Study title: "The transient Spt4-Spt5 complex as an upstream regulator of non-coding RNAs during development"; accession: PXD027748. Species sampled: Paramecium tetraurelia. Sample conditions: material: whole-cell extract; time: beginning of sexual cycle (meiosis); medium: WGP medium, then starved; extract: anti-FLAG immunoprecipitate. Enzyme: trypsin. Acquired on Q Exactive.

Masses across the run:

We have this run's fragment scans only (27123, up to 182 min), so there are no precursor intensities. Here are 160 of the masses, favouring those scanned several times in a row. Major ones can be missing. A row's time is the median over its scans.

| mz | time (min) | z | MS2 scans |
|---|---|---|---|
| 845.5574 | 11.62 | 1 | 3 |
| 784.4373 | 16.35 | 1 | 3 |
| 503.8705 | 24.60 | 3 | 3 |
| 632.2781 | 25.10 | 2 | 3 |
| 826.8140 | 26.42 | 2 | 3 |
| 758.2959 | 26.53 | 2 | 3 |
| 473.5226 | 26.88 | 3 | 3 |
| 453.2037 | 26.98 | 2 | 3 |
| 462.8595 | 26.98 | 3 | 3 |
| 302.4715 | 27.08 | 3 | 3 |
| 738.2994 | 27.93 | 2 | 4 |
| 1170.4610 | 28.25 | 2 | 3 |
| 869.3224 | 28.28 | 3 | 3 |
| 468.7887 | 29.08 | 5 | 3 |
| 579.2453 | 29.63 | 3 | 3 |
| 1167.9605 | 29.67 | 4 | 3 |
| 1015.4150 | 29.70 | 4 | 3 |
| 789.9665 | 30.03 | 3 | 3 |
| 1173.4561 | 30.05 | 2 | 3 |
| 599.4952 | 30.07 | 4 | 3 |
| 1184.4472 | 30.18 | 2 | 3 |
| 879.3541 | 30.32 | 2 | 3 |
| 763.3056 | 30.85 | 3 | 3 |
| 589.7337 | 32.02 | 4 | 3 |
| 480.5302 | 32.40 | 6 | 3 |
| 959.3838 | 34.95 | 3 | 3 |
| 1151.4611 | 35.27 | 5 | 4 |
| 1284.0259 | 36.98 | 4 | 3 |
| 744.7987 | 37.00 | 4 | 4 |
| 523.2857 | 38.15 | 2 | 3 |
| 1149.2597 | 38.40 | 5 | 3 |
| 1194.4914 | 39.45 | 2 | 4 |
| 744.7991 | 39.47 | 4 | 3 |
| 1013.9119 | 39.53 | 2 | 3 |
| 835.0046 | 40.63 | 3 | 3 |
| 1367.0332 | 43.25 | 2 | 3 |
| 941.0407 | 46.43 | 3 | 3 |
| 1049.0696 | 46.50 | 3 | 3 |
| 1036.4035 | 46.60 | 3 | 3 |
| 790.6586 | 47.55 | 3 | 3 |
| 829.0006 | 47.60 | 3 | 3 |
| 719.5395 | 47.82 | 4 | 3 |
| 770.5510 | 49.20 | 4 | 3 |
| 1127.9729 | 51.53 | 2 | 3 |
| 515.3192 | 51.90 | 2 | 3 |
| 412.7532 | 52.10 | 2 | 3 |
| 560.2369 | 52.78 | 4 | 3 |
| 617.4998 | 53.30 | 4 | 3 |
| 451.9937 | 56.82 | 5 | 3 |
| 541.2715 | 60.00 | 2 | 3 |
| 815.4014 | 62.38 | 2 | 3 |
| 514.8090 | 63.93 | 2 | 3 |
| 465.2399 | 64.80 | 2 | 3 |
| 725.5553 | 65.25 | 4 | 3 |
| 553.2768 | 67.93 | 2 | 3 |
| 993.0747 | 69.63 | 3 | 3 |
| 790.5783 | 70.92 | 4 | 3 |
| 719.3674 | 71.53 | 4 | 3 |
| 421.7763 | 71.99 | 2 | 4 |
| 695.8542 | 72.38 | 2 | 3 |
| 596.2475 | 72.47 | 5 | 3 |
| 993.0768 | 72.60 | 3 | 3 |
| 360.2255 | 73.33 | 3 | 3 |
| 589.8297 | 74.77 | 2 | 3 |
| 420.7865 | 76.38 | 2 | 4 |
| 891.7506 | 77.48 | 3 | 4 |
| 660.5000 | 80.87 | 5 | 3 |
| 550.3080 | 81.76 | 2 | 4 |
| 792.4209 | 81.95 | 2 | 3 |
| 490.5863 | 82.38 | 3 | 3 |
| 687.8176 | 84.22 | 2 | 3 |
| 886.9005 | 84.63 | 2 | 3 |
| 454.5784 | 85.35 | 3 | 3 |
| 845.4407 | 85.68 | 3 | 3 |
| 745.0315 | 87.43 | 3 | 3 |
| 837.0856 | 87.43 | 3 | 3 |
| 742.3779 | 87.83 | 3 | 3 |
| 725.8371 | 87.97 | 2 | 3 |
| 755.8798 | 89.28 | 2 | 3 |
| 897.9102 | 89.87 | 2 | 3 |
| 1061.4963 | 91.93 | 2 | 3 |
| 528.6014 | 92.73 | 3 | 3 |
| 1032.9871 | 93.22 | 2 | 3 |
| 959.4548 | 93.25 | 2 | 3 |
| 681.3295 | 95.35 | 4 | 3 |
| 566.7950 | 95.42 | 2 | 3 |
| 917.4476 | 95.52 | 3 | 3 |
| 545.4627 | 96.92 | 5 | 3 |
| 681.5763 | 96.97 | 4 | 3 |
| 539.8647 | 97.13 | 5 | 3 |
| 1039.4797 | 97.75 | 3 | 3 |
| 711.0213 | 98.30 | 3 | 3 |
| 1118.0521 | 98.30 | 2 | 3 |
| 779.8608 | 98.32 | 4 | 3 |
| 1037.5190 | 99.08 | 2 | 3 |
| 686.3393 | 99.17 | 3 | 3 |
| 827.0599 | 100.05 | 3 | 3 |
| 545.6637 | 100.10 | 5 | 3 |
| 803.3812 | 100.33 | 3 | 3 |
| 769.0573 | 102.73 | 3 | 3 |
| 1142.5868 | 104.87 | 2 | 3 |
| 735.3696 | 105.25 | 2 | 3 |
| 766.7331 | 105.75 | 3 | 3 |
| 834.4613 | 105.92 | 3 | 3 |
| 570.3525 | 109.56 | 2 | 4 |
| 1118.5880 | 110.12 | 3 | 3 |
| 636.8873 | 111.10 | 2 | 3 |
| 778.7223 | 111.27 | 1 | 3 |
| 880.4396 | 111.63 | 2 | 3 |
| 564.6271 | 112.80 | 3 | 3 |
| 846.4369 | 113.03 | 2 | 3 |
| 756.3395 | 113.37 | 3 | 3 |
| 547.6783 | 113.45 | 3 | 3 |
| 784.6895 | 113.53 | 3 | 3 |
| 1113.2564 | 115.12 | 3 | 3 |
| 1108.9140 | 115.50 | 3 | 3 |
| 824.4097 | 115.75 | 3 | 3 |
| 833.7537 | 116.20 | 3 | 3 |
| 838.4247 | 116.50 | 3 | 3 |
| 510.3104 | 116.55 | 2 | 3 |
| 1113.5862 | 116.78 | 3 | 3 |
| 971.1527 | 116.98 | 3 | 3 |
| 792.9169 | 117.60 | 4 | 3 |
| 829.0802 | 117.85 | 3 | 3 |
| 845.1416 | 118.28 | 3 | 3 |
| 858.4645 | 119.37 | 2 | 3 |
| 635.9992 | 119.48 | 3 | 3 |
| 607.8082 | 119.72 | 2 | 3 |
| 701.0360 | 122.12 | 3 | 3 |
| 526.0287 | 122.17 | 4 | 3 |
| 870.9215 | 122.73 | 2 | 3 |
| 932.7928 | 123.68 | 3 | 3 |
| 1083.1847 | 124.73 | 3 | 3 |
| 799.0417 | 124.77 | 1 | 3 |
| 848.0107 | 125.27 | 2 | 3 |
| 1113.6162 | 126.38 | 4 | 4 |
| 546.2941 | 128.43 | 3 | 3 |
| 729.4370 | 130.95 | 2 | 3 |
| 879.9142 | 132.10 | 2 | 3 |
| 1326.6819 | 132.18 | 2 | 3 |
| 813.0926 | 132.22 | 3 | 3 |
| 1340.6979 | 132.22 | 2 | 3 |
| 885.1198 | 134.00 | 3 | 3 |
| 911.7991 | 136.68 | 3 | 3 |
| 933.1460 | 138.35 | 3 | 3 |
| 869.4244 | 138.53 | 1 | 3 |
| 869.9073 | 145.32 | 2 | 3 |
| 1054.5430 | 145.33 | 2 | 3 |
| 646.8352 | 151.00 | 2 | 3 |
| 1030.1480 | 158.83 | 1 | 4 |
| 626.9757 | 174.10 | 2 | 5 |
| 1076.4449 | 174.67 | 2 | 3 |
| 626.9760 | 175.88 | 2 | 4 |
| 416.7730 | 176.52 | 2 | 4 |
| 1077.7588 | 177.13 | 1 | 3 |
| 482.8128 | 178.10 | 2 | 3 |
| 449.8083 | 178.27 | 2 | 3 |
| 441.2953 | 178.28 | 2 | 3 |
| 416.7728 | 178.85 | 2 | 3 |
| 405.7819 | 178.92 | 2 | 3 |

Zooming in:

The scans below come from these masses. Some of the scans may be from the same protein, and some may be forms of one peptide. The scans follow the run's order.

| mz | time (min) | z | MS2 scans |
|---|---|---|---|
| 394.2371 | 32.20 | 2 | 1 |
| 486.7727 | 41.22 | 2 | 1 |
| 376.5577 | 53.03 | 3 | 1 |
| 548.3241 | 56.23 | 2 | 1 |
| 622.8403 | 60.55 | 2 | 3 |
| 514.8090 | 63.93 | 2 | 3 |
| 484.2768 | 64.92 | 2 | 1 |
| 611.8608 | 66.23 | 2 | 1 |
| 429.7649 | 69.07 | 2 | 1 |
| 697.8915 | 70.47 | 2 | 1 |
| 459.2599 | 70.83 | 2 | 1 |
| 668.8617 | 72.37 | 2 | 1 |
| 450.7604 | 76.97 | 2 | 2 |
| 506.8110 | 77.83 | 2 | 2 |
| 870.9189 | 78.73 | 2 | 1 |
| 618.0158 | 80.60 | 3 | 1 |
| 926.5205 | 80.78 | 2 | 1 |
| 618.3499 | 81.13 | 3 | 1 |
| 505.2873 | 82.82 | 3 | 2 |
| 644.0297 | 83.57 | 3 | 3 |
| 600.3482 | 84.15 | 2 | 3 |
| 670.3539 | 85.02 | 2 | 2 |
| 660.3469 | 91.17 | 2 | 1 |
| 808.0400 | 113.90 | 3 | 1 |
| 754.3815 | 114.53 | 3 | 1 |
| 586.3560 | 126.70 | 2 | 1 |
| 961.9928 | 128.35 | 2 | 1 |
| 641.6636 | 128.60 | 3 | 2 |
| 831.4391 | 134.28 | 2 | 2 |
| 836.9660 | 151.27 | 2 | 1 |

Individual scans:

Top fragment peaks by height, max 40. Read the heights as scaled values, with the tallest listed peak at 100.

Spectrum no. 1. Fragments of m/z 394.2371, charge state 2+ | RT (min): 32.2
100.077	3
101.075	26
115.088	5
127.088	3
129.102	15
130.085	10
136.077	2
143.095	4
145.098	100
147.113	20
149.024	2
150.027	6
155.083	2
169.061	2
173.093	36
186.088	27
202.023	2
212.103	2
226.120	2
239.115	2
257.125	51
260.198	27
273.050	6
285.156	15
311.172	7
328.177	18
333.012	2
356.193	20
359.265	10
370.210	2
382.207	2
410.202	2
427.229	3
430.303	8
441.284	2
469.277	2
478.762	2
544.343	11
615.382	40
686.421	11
Assigned peaks:
147.113: y1 +K
260.198: y2 +L
359.265: y3 +V
430.303: y4 +A
544.343: y5 +N
615.382: y6 +A
686.421: y7 +A
173.093: b2 +TA
129.102: y1-H2O
130.085: y1-NH3
155.083: b2-H2O
226.120: b3-H2O
145.098: a2
186.088: int(AN)
257.125: int(AAN)
285.156: int(NAV)
356.193: int(ANAV)
Candidates:
1. TAANAVLK | 99%

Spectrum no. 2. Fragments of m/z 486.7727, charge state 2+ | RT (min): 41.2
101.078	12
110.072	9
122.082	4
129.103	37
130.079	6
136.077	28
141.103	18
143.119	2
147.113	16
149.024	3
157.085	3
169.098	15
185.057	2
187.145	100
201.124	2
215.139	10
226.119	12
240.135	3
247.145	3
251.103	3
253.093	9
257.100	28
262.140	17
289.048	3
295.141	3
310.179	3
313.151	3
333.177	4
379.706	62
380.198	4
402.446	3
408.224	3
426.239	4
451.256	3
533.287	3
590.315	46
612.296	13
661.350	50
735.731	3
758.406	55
Assigned peaks:
147.113: y1 +K
262.140: y2 +D
333.177: y3 +A
590.315: y6 +GSL
661.350: y7 +A
758.406: y8 +P
379.706: y8^2+
215.139: b2 +TL
129.103: y1-H2O
187.145: a2
141.103: int(PA-CO)
169.098: int(PA)
201.124: int(SL)
226.119: int(PAG)
313.151: int(PAGS)
426.239: int(PAGSL)
Candidates:
1. TLPAGSLADK | 99%

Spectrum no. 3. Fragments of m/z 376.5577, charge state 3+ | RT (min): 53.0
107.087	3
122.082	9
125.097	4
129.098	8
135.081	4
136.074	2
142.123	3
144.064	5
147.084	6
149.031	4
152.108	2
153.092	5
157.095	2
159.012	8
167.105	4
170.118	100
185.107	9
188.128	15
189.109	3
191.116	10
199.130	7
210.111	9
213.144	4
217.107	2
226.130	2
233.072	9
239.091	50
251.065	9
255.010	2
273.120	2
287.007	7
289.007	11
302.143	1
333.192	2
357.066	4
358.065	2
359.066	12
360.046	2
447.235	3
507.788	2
Assigned peaks:
333.192: y2 +WK
447.235: y3 +N
507.788: y8^2+
Candidates:
1. LKPQTINWK | 90%

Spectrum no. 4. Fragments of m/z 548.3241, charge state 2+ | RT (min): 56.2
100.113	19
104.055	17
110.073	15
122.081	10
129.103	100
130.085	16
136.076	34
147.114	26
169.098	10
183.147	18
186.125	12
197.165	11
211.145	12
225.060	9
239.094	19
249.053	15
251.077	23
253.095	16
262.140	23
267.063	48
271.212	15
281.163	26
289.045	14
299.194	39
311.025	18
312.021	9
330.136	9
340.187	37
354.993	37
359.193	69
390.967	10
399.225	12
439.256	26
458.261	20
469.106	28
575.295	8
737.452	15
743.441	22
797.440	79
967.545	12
Assigned peaks:
147.114: y1 +K
262.140: y2 +D
359.193: y3 +P
458.261: y4 +V
797.440: y7 +PIE
399.225: y7^2+
967.545: y9 +GI
186.125: b2 +KG
737.452: b7
129.103: y1-H2O
130.085: y1-NH3
169.098: b2-NH3
271.212: a3
340.187: int(PIE)
439.256: int(PIEV)
Candidates:
1. KGIPIEVPDK | 99%

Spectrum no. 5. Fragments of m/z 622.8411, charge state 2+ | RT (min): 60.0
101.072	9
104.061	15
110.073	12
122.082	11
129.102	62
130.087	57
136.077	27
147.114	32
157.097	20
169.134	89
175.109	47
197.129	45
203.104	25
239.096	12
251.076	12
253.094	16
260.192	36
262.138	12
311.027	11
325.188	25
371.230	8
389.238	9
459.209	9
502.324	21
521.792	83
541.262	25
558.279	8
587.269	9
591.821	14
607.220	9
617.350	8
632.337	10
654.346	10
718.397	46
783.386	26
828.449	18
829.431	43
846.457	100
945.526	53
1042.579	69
Assigned peaks:
147.114: y1 +K
389.238: y3 +EI
502.324: y4 +I
617.350: y5 +D
718.397: y6 +T
846.457: y7 +Q
945.526: y8 +V
1042.579: y9 +P
521.792: y9^2+
203.104: b2 +TT
129.102: y1-H2O
130.087: y1-NH3
371.230: y3-H2O
828.449: y7-H2O
829.431: y7-NH3
175.109: a2
169.134: int(PV-CO)
197.129: int(PV)
325.188: int(PVQ)
459.209: int(TDIE)
541.262: int(PVQTD)
654.346: int(PVQTDI)
101.072: imm Q
Candidates:
1. TTPVQTDIEIK | 99%

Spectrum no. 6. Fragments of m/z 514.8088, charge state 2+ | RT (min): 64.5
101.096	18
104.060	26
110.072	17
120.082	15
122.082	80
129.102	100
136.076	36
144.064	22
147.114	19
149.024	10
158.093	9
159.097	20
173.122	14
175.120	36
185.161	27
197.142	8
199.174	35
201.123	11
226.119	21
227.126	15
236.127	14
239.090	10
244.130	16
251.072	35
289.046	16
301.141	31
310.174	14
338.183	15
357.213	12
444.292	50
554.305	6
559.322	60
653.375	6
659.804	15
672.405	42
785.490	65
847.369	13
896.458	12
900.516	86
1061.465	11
Assigned peaks:
175.120: y1 +R
444.292: y4 +VAV
559.322: y5 +D
672.405: y6 +I
785.490: y7 +L
900.516: y8 +D
244.130: b2 +KD
357.213: b3 +L
158.093: y1-NH3
226.119: b2-H2O
Candidates:
1. KDLIDVAVR | 99%

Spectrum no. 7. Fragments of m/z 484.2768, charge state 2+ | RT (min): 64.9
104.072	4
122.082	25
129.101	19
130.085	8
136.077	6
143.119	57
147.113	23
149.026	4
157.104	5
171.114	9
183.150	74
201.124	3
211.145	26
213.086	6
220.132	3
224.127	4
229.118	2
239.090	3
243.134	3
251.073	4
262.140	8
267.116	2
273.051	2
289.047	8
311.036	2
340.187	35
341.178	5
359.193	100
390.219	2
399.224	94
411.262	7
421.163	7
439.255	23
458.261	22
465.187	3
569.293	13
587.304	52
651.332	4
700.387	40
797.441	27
Relative to scan 4, this peptide measures about 128.09 Da lighter. Recurring here: scan 4's y1, y2, y3, y4, y7 and y7^2+.
Assigned peaks:
147.113: y1 +K
262.140: y2 +D
359.193: y3 +P
458.261: y4 +V
587.304: y5 +E
700.387: y6 +I
797.441: y7 +P
399.224: y7^2+
171.114: b2 +GI
129.101: y1-H2O
130.085: y1-NH3
341.178: y3-H2O
569.293: y5-H2O
390.219: y7-H2O^2+
143.119: a2
183.150: int(IP-CO)
201.124: int(EV-CO)
211.145: int(IP)
213.086: int(PD)
229.118: int(EV)
243.134: int(IE)
340.187: int(PIE)
439.255: int(PIEV)
651.332: int(PIEVPD)
Candidates:
1. GIPIEVPDK | 99%

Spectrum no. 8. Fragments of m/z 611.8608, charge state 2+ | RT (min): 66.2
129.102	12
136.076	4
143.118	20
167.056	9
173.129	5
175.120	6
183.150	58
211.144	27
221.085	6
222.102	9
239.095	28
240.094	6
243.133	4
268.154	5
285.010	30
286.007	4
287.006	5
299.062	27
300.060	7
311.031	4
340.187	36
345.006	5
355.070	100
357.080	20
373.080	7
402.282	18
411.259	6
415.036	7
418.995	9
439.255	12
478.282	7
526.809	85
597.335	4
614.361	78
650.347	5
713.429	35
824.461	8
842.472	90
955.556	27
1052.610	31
Relative to scan 7, this peptide measures about 255.17 Da heavier. Moved by the same mass: that scan's y1 to 402.282 (y3 here), y3 to 614.361 (y5 here), y4 to 713.429 (y6 here), y5 to 842.472 (y7 here), y6 to 955.556 (y8 here).
Assigned peaks:
175.120: y1 +R
402.282: y3 +KV
614.361: y5 +PD
713.429: y6 +V
842.472: y7 +E
955.556: y8 +I
478.282: y8^2+
1052.610: y9 +P
526.809: y9^2+
597.335: y5-NH3
824.461: y7-H2O
143.118: a2
183.150: int(IP-CO)
211.144: int(IP)
243.133: int(IE)
340.187: int(PIE)
439.255: int(PIEV)
Candidates:
1. GIPIEVPDKVR | 99%

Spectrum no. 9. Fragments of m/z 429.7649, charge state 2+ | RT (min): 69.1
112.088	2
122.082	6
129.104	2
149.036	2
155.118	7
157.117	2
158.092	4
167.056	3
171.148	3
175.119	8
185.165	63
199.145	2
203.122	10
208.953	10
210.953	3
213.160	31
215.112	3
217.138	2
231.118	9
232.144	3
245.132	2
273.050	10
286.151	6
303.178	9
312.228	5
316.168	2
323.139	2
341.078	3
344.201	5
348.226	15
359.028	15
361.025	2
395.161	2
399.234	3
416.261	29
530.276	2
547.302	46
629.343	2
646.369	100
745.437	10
Assigned peaks:
175.119: y1 +R
232.144: y2 +G
303.178: y3 +A
416.261: y4 +L
547.302: y5 +M
646.369: y6 +V
745.437: y7 +V
213.160: b2 +LV
312.228: b3 +V
158.092: y1-NH3
215.112: y2-NH3
286.151: y3-NH3
399.234: y4-NH3
530.276: y5-NH3
629.343: y6-NH3
185.165: a2
171.148: int(VV-CO)
199.145: int(VV)
203.122: int(VM-CO)
217.138: int(ML-CO)
231.118: int(VM)
245.132: int(ML)
316.168: int(MLA)
344.201: int(VML)
112.088: imm R-NH3
Candidates:
1. LVVMLAGR | 99%

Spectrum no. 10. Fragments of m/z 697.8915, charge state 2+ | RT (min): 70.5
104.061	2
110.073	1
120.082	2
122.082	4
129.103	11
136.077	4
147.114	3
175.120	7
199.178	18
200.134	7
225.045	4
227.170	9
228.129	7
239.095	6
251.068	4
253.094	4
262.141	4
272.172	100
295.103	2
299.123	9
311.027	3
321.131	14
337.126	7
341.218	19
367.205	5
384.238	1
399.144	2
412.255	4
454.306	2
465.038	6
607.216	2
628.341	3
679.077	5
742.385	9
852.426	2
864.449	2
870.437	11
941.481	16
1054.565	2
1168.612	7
Assigned peaks:
175.120: y1 +R
272.172: y2 +P
628.341: y6
742.385: y7 +N
870.437: y8 +Q
941.481: y9 +A
1054.565: y10 +L
1168.612: y11 +N
341.218: b3 +IIN
454.306: b4 +L
852.426: y8-H2O
199.178: a2
412.255: int(INLA)
Candidates:
1. IINLAQNGAIDPR | 99%

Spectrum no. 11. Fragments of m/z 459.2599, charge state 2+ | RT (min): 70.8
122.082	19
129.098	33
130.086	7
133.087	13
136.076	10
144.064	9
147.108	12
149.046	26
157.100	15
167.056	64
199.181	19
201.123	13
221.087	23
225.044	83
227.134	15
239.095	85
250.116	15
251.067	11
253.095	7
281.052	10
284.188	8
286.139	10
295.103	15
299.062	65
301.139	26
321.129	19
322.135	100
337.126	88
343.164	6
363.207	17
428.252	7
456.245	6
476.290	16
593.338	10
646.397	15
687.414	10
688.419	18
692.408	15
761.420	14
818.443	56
Assigned peaks:
363.207: y3 +LCK
476.290: y4 +L
646.397: y6 +GI
761.420: y7 +D
818.443: y8 +G
130.086: y1-NH3
Candidates:
1. VGDGILLCK | 90%

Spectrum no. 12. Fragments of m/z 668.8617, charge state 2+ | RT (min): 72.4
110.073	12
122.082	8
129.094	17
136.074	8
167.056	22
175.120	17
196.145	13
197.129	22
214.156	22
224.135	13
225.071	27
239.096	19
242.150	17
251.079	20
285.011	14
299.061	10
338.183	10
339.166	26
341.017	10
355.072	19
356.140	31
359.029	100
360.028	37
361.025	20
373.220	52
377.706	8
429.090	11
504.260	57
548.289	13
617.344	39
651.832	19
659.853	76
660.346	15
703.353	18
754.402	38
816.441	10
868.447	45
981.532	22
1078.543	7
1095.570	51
Assigned peaks:
175.120: y1 +R
373.220: y3 +PT
504.260: y4 +M
617.344: y5 +I
754.402: y6 +H
377.706: y6^2+
868.447: y7 +N
981.532: y8 +L
1095.570: y9 +N
548.289: y9^2+
242.150: b2 +QL
1078.543: y9-NH3
338.183: b3-H2O
339.166: b3-NH3
703.353: b6-NH3
816.441: b7-NH3
214.156: a2
659.853: parent-H2O^2+
660.346: parent-NH3^2+
110.073: imm H
Candidates:
1. QLNLNHIMPTR | 99%

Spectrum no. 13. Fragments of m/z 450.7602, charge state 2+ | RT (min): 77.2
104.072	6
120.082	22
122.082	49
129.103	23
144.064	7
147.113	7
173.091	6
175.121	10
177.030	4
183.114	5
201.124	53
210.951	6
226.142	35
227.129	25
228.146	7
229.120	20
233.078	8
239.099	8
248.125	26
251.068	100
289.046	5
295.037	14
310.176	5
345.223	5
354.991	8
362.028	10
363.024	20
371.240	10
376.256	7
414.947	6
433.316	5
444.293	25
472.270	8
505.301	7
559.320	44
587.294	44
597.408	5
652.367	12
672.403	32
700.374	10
Relative to scan 6, this peptide measures about 128.10 Da lighter. The peaks in common include scan 6's y1, y4, y5 and y6. Moved by the same mass: scan 6's b3 to 229.120 (b2 here).
Assigned peaks:
175.121: y1 +R
345.223: y3 +AV
444.293: y4 +V
559.320: y5 +D
672.403: y6 +I
229.120: b2 +DL
201.124: a2
Candidates:
1. DLIDVAVR | 99%
Probably co-isolated: RAPFDLFETKK (3+, m/z 451.25): y1 147.113, b2 228.146, y3 376.256, b4 472.270, y4 505.301, b5 587.294, y5 652.367, b6 700.374

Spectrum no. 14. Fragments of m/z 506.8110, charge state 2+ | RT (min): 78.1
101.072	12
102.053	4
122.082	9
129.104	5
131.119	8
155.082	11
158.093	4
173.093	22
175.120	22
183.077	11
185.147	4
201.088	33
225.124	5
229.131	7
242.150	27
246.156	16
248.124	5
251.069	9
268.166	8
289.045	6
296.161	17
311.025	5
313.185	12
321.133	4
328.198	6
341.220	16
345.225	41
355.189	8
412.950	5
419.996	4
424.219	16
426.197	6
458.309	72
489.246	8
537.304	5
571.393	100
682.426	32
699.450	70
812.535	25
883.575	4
Assigned peaks:
175.120: y1 +R
246.156: y2 +A
345.225: y3 +V
458.309: y4 +I
571.393: y5 +L
699.450: y6 +Q
812.535: y7 +L
883.575: y8 +A
201.088: b2 +EA
158.093: y1-NH3
229.131: y2-NH3
328.198: y3-NH3
682.426: y6-NH3
183.077: b2-H2O
296.161: b3-H2O
424.219: b4-H2O
537.304: b5-H2O
173.093: a2
242.150: int(LQ)
313.185: int(ALQ)
101.072: imm Q
Candidates:
1. EALQLIVAR | 99%

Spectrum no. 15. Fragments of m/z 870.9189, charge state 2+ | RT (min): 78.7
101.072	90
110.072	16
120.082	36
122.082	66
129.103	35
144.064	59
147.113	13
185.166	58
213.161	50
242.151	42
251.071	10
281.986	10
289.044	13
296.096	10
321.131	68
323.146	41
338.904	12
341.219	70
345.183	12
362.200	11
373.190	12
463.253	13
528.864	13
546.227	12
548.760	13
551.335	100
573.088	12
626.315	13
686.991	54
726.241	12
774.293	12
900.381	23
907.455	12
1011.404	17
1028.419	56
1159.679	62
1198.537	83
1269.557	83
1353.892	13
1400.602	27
Assigned peaks: none made
Candidates: no peptide assigned

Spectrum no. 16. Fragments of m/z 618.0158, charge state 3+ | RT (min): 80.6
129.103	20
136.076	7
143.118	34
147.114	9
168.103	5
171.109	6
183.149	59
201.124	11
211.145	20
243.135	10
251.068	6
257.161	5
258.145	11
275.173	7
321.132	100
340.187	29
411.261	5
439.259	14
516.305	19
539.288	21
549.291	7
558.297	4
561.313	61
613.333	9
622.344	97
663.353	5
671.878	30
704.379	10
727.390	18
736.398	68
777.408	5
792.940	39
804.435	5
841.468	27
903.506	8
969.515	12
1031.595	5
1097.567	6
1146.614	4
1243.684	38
Against scan 8, the neutral mass is about 629.32 Da heavier. Shifted by that mass, divided by the ion's charge: that scan's y1 to 804.435 (y6 here), y3 to 1031.595 (y8 here), y5 to 1243.684 (y10 here), y8^2+ to 792.940 (y13^2+ here), y9^2+ to 841.468 (y14^2+ here).
Assigned peaks:
147.114: y1 +K
275.173: y2 +Q
804.435: y6
903.506: y7 +V
1031.595: y8 +K
516.305: y8^2+
1146.614: y9 +D
1243.684: y10 +P
622.344: y10^2+
671.878: y11^2+ +V
736.398: y12^2+ +E
792.940: y13^2+ +I
841.468: y14^2+ +P
561.313: y14^3+
129.103: y1-H2O
257.161: y2-H2O
258.145: y2-NH3
613.333: y10-H2O^2+
727.390: y12-H2O^2+
143.118: a2
183.149: int(IP-CO)
211.145: int(IP)
243.135: int(IE)
340.187: int(PIE)
Candidates:
1. GIPIEVPDKVRFPEQK | 99%

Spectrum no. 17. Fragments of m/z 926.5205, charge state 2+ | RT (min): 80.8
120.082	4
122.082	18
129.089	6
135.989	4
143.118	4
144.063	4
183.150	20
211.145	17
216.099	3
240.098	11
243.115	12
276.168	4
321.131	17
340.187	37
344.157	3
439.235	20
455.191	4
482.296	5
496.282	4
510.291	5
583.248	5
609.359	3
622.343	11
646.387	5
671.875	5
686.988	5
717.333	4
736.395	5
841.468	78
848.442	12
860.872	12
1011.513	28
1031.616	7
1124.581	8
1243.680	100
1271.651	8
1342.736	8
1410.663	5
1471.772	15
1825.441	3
The same neutral mass as scan 16, at another charge and at about the same time. Recurring here: scan 16's y8, y10, y10^2+, y11^2+, y12^2+ and y14^2+.
Assigned peaks:
1031.616: y8
1243.680: y10 +PD
622.343: y10^2+
1342.736: y11 +V
671.875: y11^2+
1471.772: y12 +E
736.395: y12^2+
841.468: y14^2+ +PI
510.291: b5
609.359: b6 +V
143.118: a2
482.296: a5
183.150: int(IP-CO)
211.145: int(IP)
340.187: int(PIE)
120.082: imm F
Candidates:
1. GIPIEVPDKVRFPEQK | 90%

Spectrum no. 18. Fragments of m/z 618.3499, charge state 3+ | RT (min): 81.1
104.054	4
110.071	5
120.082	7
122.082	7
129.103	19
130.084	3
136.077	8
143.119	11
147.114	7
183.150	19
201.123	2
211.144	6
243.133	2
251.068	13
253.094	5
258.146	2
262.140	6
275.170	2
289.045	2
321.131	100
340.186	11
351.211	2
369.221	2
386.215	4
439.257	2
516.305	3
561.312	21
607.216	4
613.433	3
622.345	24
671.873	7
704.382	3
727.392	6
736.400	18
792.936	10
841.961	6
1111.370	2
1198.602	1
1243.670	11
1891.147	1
Assigned peaks:
147.114: y1 +K
275.170: y2 +Q
516.305: y8^2+
1243.670: y10 +PD
622.345: y10^2+
671.873: y11^2+ +V
736.400: y12^2+ +E
792.936: y13^2+ +I
561.312: y14^3+ +P
129.103: y1-H2O
258.146: y2-NH3
727.392: y12-H2O^2+
143.119: a2
340.186: int(PIE)
439.257: int(PIEV)
120.082: imm F
Candidates:
1. GIPIEVPDKVRFPEQK picked at isotope +1 | 90%

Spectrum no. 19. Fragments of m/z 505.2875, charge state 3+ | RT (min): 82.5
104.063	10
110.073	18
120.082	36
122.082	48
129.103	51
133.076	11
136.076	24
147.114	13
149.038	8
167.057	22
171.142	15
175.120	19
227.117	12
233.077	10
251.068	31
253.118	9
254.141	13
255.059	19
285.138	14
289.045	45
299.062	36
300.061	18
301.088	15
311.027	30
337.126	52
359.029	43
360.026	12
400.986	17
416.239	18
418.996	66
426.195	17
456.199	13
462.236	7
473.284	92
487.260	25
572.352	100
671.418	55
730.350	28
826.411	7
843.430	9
Assigned peaks:
175.120: y1 +R
473.284: y4 +GIQ
572.352: y5 +V
671.418: y6 +V
462.236: b4
730.350: b7 +PNG
843.430: b8 +L
826.411: b8-NH3
120.082: imm F
Candidates:
1. DAKFPNGLVVGIQR | 90%

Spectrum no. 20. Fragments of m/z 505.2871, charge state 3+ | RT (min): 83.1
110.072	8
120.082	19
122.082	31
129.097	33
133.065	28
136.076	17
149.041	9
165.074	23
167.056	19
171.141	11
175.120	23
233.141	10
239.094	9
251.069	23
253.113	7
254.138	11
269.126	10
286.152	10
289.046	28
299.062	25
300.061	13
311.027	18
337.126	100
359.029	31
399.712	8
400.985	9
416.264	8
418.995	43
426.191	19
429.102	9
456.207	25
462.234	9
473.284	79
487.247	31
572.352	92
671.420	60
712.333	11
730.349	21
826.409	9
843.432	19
The same precursor as scan 19. The peaks in common include that scan's b4, b7, b8, y1, y4, y5 and y6.
Assigned peaks:
175.120: y1 +R
416.264: y3 +IQ
473.284: y4 +G
572.352: y5 +V
671.420: y6 +V
462.234: b4
730.349: b7 +PNG
843.432: b8 +L
286.152: y2-NH3
712.333: b7-H2O
826.409: b8-NH3
269.126: int(PNG)
120.082: imm F
Candidates:
1. DAKFPNGLVVGIQR | 99%

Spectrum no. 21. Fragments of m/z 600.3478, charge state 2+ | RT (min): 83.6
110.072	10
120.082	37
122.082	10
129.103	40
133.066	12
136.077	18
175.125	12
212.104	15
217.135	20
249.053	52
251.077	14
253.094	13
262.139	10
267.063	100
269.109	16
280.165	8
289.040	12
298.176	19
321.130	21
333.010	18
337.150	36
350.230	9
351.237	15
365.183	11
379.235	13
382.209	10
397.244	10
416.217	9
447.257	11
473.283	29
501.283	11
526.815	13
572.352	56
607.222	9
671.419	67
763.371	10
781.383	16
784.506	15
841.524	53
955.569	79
Against scan 20, the neutral mass is about 314.16 Da lighter. Recurring here: that scan's y4, y5 and y6.
Assigned peaks:
473.283: y4
572.352: y5 +V
671.419: y6 +V
784.506: y7 +L
841.524: y8 +G
955.569: y9 +N
526.815: y10^2+ +P
217.135: a2
382.209: int(PNGL)
120.082: imm F
Candidates:
1. FPNGLVVGIQR | 99%

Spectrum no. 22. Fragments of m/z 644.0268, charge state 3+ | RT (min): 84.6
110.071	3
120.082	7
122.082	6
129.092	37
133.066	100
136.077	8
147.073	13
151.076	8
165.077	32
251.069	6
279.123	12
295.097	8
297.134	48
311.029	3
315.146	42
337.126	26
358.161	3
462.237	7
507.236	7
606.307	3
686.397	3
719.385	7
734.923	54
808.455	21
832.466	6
Assigned peaks:
719.385: y5
832.466: y6 +I
686.397: y12^2+
734.923: y13^2+ +P
808.455: y14^2+ +F
462.237: b4
120.082: imm F
136.077: imm Y
Candidates:
1. DAKFPNGLVVGIQRYPR | 90%

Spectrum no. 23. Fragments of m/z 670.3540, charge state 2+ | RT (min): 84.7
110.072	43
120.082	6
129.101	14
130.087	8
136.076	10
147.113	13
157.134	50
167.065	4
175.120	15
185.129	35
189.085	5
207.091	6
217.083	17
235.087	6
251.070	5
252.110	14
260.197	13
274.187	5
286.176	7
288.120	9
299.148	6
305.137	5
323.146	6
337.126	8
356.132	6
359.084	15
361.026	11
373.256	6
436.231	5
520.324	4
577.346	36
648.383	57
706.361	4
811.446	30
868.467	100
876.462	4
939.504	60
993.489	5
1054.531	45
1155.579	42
Assigned peaks:
175.120: y1 +R
274.187: y2 +V
373.256: y3 +V
520.324: y4 +F
577.346: y5 +G
648.383: y6 +A
811.446: y7 +Y
868.467: y8 +G
939.504: y9 +A
1054.531: y10 +D
1155.579: y11 +T
185.129: b2 +AL
286.176: b3 +T
157.134: a2
189.085: int(TD-CO)
217.083: int(TD)
288.120: int(TDA)
120.082: imm F
136.076: imm Y
Candidates:
1. ALTDAGYAGFVVR | 99%
Probably co-isolated: HNAIVGNIGHFDNEIDIK (3+, m/z 669.34): y1 147.113, b2 252.110, y2 260.197, b3 323.146, b4 436.231, b7 706.361, b9 876.462, y8 993.489

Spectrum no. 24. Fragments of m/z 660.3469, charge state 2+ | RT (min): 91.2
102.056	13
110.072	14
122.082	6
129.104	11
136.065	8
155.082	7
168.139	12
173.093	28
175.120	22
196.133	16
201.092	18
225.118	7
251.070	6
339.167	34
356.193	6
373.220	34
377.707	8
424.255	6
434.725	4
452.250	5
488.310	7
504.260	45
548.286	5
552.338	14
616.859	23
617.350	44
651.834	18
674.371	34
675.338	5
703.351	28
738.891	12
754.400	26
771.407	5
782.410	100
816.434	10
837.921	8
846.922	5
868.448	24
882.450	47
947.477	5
Relative to scan 12, this peptide measures about 17.03 Da lighter. The peaks in common include scan 12's y1, y3, y4, y5, y6, y6^2+, y7 and y9^2+.
Assigned peaks:
175.120: y1 +R
373.220: y3 +PT
504.260: y4 +M
617.350: y5 +I
754.400: y6 +H
377.707: y6^2+
868.448: y7 +N
434.725: y7^2+
548.286: y9^2+ +NL
339.167: b3 +[Gln->pyro-Glu]-QLN
452.250: b4 +L
703.351: b6 +NH
816.434: b7 +I
947.477: b8 +M
356.193: y3-NH3
424.255: a4
651.834: parent-NH3^2+
110.072: imm H
Candidates:
1. [Gln->pyro-Glu]-QLNLNHIMPTR | 99%

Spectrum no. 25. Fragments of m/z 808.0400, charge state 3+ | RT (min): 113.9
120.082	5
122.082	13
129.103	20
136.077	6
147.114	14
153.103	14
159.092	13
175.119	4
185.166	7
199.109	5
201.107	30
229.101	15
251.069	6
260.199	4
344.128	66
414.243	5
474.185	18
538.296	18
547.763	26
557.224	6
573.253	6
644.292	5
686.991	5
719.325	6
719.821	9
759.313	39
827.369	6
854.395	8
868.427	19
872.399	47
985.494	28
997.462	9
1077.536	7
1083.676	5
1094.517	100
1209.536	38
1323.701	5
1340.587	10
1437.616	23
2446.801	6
Assigned peaks:
147.114: y1 +K
260.199: y2 +I
538.296: y4 +MF
868.427: y7 +TND
997.462: y8 +E
1094.517: y9 +P
547.763: y9^2+
1209.536: y10 +D
1340.587: y11 +M
1437.616: y12 +P
719.325: y12^2+
474.185: b4
573.253: b5 +V
644.292: b6 +A
759.313: b7 +D
872.399: b8 +I
985.494: b9 +L
129.103: y1-H2O
854.395: b8-H2O
201.107: int(PM-CO)
229.101: int(PM)
344.128: int(PMD)
557.224: int(PETND)
120.082: imm F
719.821: y12^2+ isotope
Candidates:
1. DDKDVADILPMDPETNDMFIK | 99%

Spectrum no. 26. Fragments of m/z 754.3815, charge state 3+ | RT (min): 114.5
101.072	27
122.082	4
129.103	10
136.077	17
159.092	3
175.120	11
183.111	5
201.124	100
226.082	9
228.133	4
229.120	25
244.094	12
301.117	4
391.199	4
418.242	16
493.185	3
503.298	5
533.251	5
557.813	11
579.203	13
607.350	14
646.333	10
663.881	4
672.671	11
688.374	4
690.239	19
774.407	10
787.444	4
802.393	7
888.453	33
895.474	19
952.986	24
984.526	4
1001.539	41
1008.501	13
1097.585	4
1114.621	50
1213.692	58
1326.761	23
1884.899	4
Assigned peaks:
175.120: y1 +R
418.242: y3 +KD
774.407: y6 +QLD
888.453: y7 +N
1001.539: y8 +L
1114.621: y9 +L
557.813: y9^2+
1213.692: y10 +V
607.350: y10^2+
1326.761: y11 +I
663.881: y11^2+
895.474: y15^2+
952.986: y16^2+ +D
229.120: b2 +DL
984.526: y8-NH3
1097.585: y9-NH3
1008.501: y17-NH3^2+
201.124: a2
228.133: int(LN)
244.094: int(QD)
301.117: int(QDG)
391.199: int(NYI)
101.072: imm Q
136.077: imm Y
Candidates:
1. DLQDGENYIVLLNQLDKDR | 99%

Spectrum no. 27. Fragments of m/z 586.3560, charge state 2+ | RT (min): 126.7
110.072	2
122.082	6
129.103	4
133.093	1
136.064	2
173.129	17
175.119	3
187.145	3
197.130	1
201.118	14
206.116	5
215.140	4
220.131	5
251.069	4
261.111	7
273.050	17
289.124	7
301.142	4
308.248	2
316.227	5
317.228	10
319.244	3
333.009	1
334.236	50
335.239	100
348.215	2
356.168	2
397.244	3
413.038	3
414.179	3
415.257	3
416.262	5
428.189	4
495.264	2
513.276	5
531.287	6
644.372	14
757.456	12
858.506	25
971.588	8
Assigned peaks:
175.119: y1 +R
416.262: y3 +QL
531.287: y4 +D
644.372: y5 +I
757.456: y6 +L
858.506: y7 +T
971.588: y8 +I
415.257: b4
513.276: y4-H2O
397.244: b4-H2O
173.129: a2
Candidates:
1. SLITLIDQLR | 99%

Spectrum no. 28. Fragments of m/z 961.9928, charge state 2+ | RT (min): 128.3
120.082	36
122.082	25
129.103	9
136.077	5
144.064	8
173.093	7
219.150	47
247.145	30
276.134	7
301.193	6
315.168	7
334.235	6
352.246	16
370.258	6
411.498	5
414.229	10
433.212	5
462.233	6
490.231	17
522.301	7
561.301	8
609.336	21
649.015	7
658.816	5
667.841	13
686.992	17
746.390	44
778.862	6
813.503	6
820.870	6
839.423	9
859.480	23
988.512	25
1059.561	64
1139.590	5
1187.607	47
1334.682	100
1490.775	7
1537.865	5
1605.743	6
Assigned peaks:
522.301: y4
609.336: y5 +S
746.390: y6 +H
859.480: y7 +L
988.512: y8 +E
1059.561: y9 +A
1187.607: y10 +Q
1334.682: y11 +F
667.841: y11^2+
1490.775: y13 +GV
247.145: b2 +FV
433.212: b4 +AD
490.231: b5 +G
219.150: a2
462.233: a5
276.134: int(FQ)
120.082: imm F
Candidates:
1. FVADGVFQAELHSFLSR | 99%

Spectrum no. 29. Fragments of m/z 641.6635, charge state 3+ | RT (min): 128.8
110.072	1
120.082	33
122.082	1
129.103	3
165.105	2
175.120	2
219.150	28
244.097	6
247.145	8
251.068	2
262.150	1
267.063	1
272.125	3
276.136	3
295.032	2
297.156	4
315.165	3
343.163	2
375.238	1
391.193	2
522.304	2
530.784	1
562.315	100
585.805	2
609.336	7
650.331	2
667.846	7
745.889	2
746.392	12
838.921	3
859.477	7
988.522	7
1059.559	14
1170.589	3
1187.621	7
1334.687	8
Same neutral mass as scan 28, at another charge. Recurring here: scan 28's y5, y6, y7, y8, y9, y10, y11 and y11^2+.
Assigned peaks:
175.120: y1 +R
262.150: y2 +S
375.238: y3 +L
522.304: y4 +F
609.336: y5 +S
746.392: y6 +H
859.477: y7 +L
988.522: y8 +E
1059.559: y9 +A
1187.621: y10 +Q
1334.687: y11 +F
667.846: y11^2+
745.889: y13^2+ +GV
838.921: y15^2+ +AD
247.145: b2 +FV
1170.589: y10-NH3
585.805: y10-NH3^2+
219.150: a2
272.125: int(DGV)
276.136: int(FQ)
343.163: int(VADG)
110.072: imm H
120.082: imm F
Candidates:
1. FVADGVFQAELHSFLSR | 99%

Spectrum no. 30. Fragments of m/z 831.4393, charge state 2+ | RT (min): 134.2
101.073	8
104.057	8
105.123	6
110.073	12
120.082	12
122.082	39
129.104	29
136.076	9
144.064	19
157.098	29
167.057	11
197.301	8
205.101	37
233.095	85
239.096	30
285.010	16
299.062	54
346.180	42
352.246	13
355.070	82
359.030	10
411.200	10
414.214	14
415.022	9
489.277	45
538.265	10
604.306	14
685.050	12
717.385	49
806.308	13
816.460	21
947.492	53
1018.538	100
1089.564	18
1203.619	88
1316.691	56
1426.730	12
Assigned peaks:
489.277: y5
604.306: y6 +D
717.385: y7 +L
816.460: y8 +V
947.492: y9 +M
1018.538: y10 +A
1089.564: y11 +A
1203.619: y12 +N
1316.691: y13 +L
233.095: b2 +TM
346.180: b3 +I
205.101: a2
Candidates:
1. TMILNAAMVLDSLGGR | 99%

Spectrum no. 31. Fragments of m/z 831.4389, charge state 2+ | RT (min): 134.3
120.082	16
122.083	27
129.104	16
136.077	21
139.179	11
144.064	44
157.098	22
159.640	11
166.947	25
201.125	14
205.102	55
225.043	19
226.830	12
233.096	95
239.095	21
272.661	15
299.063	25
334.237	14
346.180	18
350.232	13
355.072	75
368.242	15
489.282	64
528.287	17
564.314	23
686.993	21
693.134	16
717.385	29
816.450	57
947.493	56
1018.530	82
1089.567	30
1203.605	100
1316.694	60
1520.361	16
Same precursor as scan 30 and at about the same time. Recurring here: scan 30's y5, y7, y8, y9, y10, y11, y12 and y13.
Assigned peaks:
489.282: y5
717.385: y7 +LD
816.450: y8 +V
947.493: y9 +M
1018.530: y10 +A
1089.567: y11 +A
1203.605: y12 +N
1316.694: y13 +L
233.096: b2 +TM
346.180: b3 +I
205.102: a2
Candidates:
1. TMILNAAMVLDSLGGR | 99%

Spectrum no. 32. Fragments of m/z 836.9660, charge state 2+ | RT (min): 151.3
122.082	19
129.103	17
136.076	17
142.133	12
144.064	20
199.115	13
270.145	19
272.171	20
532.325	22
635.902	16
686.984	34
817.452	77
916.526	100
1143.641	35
Assigned peaks:
272.171: y2 +PR
532.325: y4 +FL
817.452: y7 +GLD
916.526: y8 +V
1143.641: y10 +NI
270.145: b3-H2O
Candidates:
1. SSLLENIVGLDFLPR | 90%

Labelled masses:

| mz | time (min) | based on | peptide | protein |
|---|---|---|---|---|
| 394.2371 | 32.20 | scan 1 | TAANAVLK | 40S ribosomal protein S3 (A0DTU4) |
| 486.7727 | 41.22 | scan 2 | TLPAGSLADK | 60S ribosomal protein L27 (A0C4W1) |
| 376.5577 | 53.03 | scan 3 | LKPQTINWK | Calponin-homology (CH) domain-containing protein (A0BCV9) |
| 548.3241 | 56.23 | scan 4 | KGIPIEVPDK | 40S ribosomal protein S3 (A0DTU4) |
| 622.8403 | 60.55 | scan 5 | TTPVQTDIEIK | 40S ribosomal protein S3 (A0DTU4) |
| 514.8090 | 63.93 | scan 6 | KDLIDVAVR | 40S ribosomal protein S3 (A0DTU4) |
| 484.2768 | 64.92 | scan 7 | GIPIEVPDK | 40S ribosomal protein S3 (A0DTU4) |
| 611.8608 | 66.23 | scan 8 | GIPIEVPDKVR | 40S ribosomal protein S3 (A0DTU4) |
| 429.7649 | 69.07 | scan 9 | LVVMLAGR | a variant or close relative of 60S ribosomal protein L27 (A0C4W1) |
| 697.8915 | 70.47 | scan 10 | IINLAQNGAIDPR | Calponin-homology (CH) domain-containing protein (A0BCV9) |
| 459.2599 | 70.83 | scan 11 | VGDGILLCK | Calponin-homology (CH) domain-containing protein (A0BCV9) |
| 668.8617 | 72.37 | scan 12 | QLNLNHIMPTR | 60S ribosomal protein L27 (A0C4W1) |
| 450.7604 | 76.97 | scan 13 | DLIDVAVR | 40S ribosomal protein S3 (A0DTU4) |
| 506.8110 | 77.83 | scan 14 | EALQLIVAR | 40S ribosomal protein S3 (A0DTU4) |
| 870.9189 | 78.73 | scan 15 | unknown | - |
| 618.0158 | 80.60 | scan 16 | GIPIEVPDKVRFPEQK | 40S ribosomal protein S3 (A0DTU4) |
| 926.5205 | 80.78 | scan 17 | GIPIEVPDKVRFPEQK | 40S ribosomal protein S3 (A0DTU4) |
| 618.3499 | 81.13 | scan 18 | GIPIEVPDKVRFPEQK picked at isotope +1 | 40S ribosomal protein S3 (A0DTU4) |
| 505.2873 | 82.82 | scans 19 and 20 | DAKFPNGLVVGIQR | 60S ribosomal protein L27 (A0C4W1) |
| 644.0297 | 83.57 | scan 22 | DAKFPNGLVVGIQRYPR | 60S ribosomal protein L27 (A0C4W1) |
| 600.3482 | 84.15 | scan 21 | FPNGLVVGIQR | 60S ribosomal protein L27 (A0C4W1) |
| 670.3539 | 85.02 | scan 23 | ALTDAGYAGFVVR | 40S ribosomal protein S3 (A0DTU4) |
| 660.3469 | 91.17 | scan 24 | [Gln->pyro-Glu]-QLNLNHIMPTR | 60S ribosomal protein L27 (A0C4W1) |
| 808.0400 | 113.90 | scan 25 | DDKDVADILPMDPETNDMFIK | Calponin-homology (CH) domain-containing protein (A0BCV9) |
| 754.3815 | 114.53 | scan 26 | DLQDGENYIVLLNQLDKDR | Calponin-homology (CH) domain-containing protein (A0BCV9) |
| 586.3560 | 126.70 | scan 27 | SLITLIDQLR | DRPA1 |
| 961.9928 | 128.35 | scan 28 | FVADGVFQAELHSFLSR | 40S ribosomal protein S3 (A0DTU4) |
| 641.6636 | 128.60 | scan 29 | FVADGVFQAELHSFLSR | 40S ribosomal protein S3 (A0DTU4) |
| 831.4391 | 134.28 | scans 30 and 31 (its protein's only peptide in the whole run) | TMILNAAMVLDSLGGR | Acyl-CoA dehydrogenase (A0E1R8) (rests on one peptide) |
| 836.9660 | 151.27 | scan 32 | SSLLENIVGLDFLPR | DRPA1 |

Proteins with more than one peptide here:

- Scans 1, 4, 5, 6, 7, 8, 13, 14, 16, 17, 18, 23, 28 and 29: 11 peptides of 40S ribosomal protein S3 (GSPATT00020144001, A0DTU4). These scans cover residues 13-53, 84-92, 119-126, 167-175 and 200-216 of its 230 residues.
- Scans 2, 9, 12, 19, 20, 21, 22 and 24: 6 peptides of 60S ribosomal protein L27 (GSPATT00006327001, A0C4W1) or of its close relatives.
- Scans 3, 10, 11, 25 and 26: 5 peptides of Calponin-homology (CH) domain-containing protein (GSPATT00004470001, A0BCV9). These scans cover residues 40-82, 198-216 and 335-343 of its 523 residues.
- Scans 27 and 32: 2 peptides of Dynamin-related protein, putative (DRPA1, Q3SEK6). These scans cover residues 19-28 and 52-66 of its 691 residues.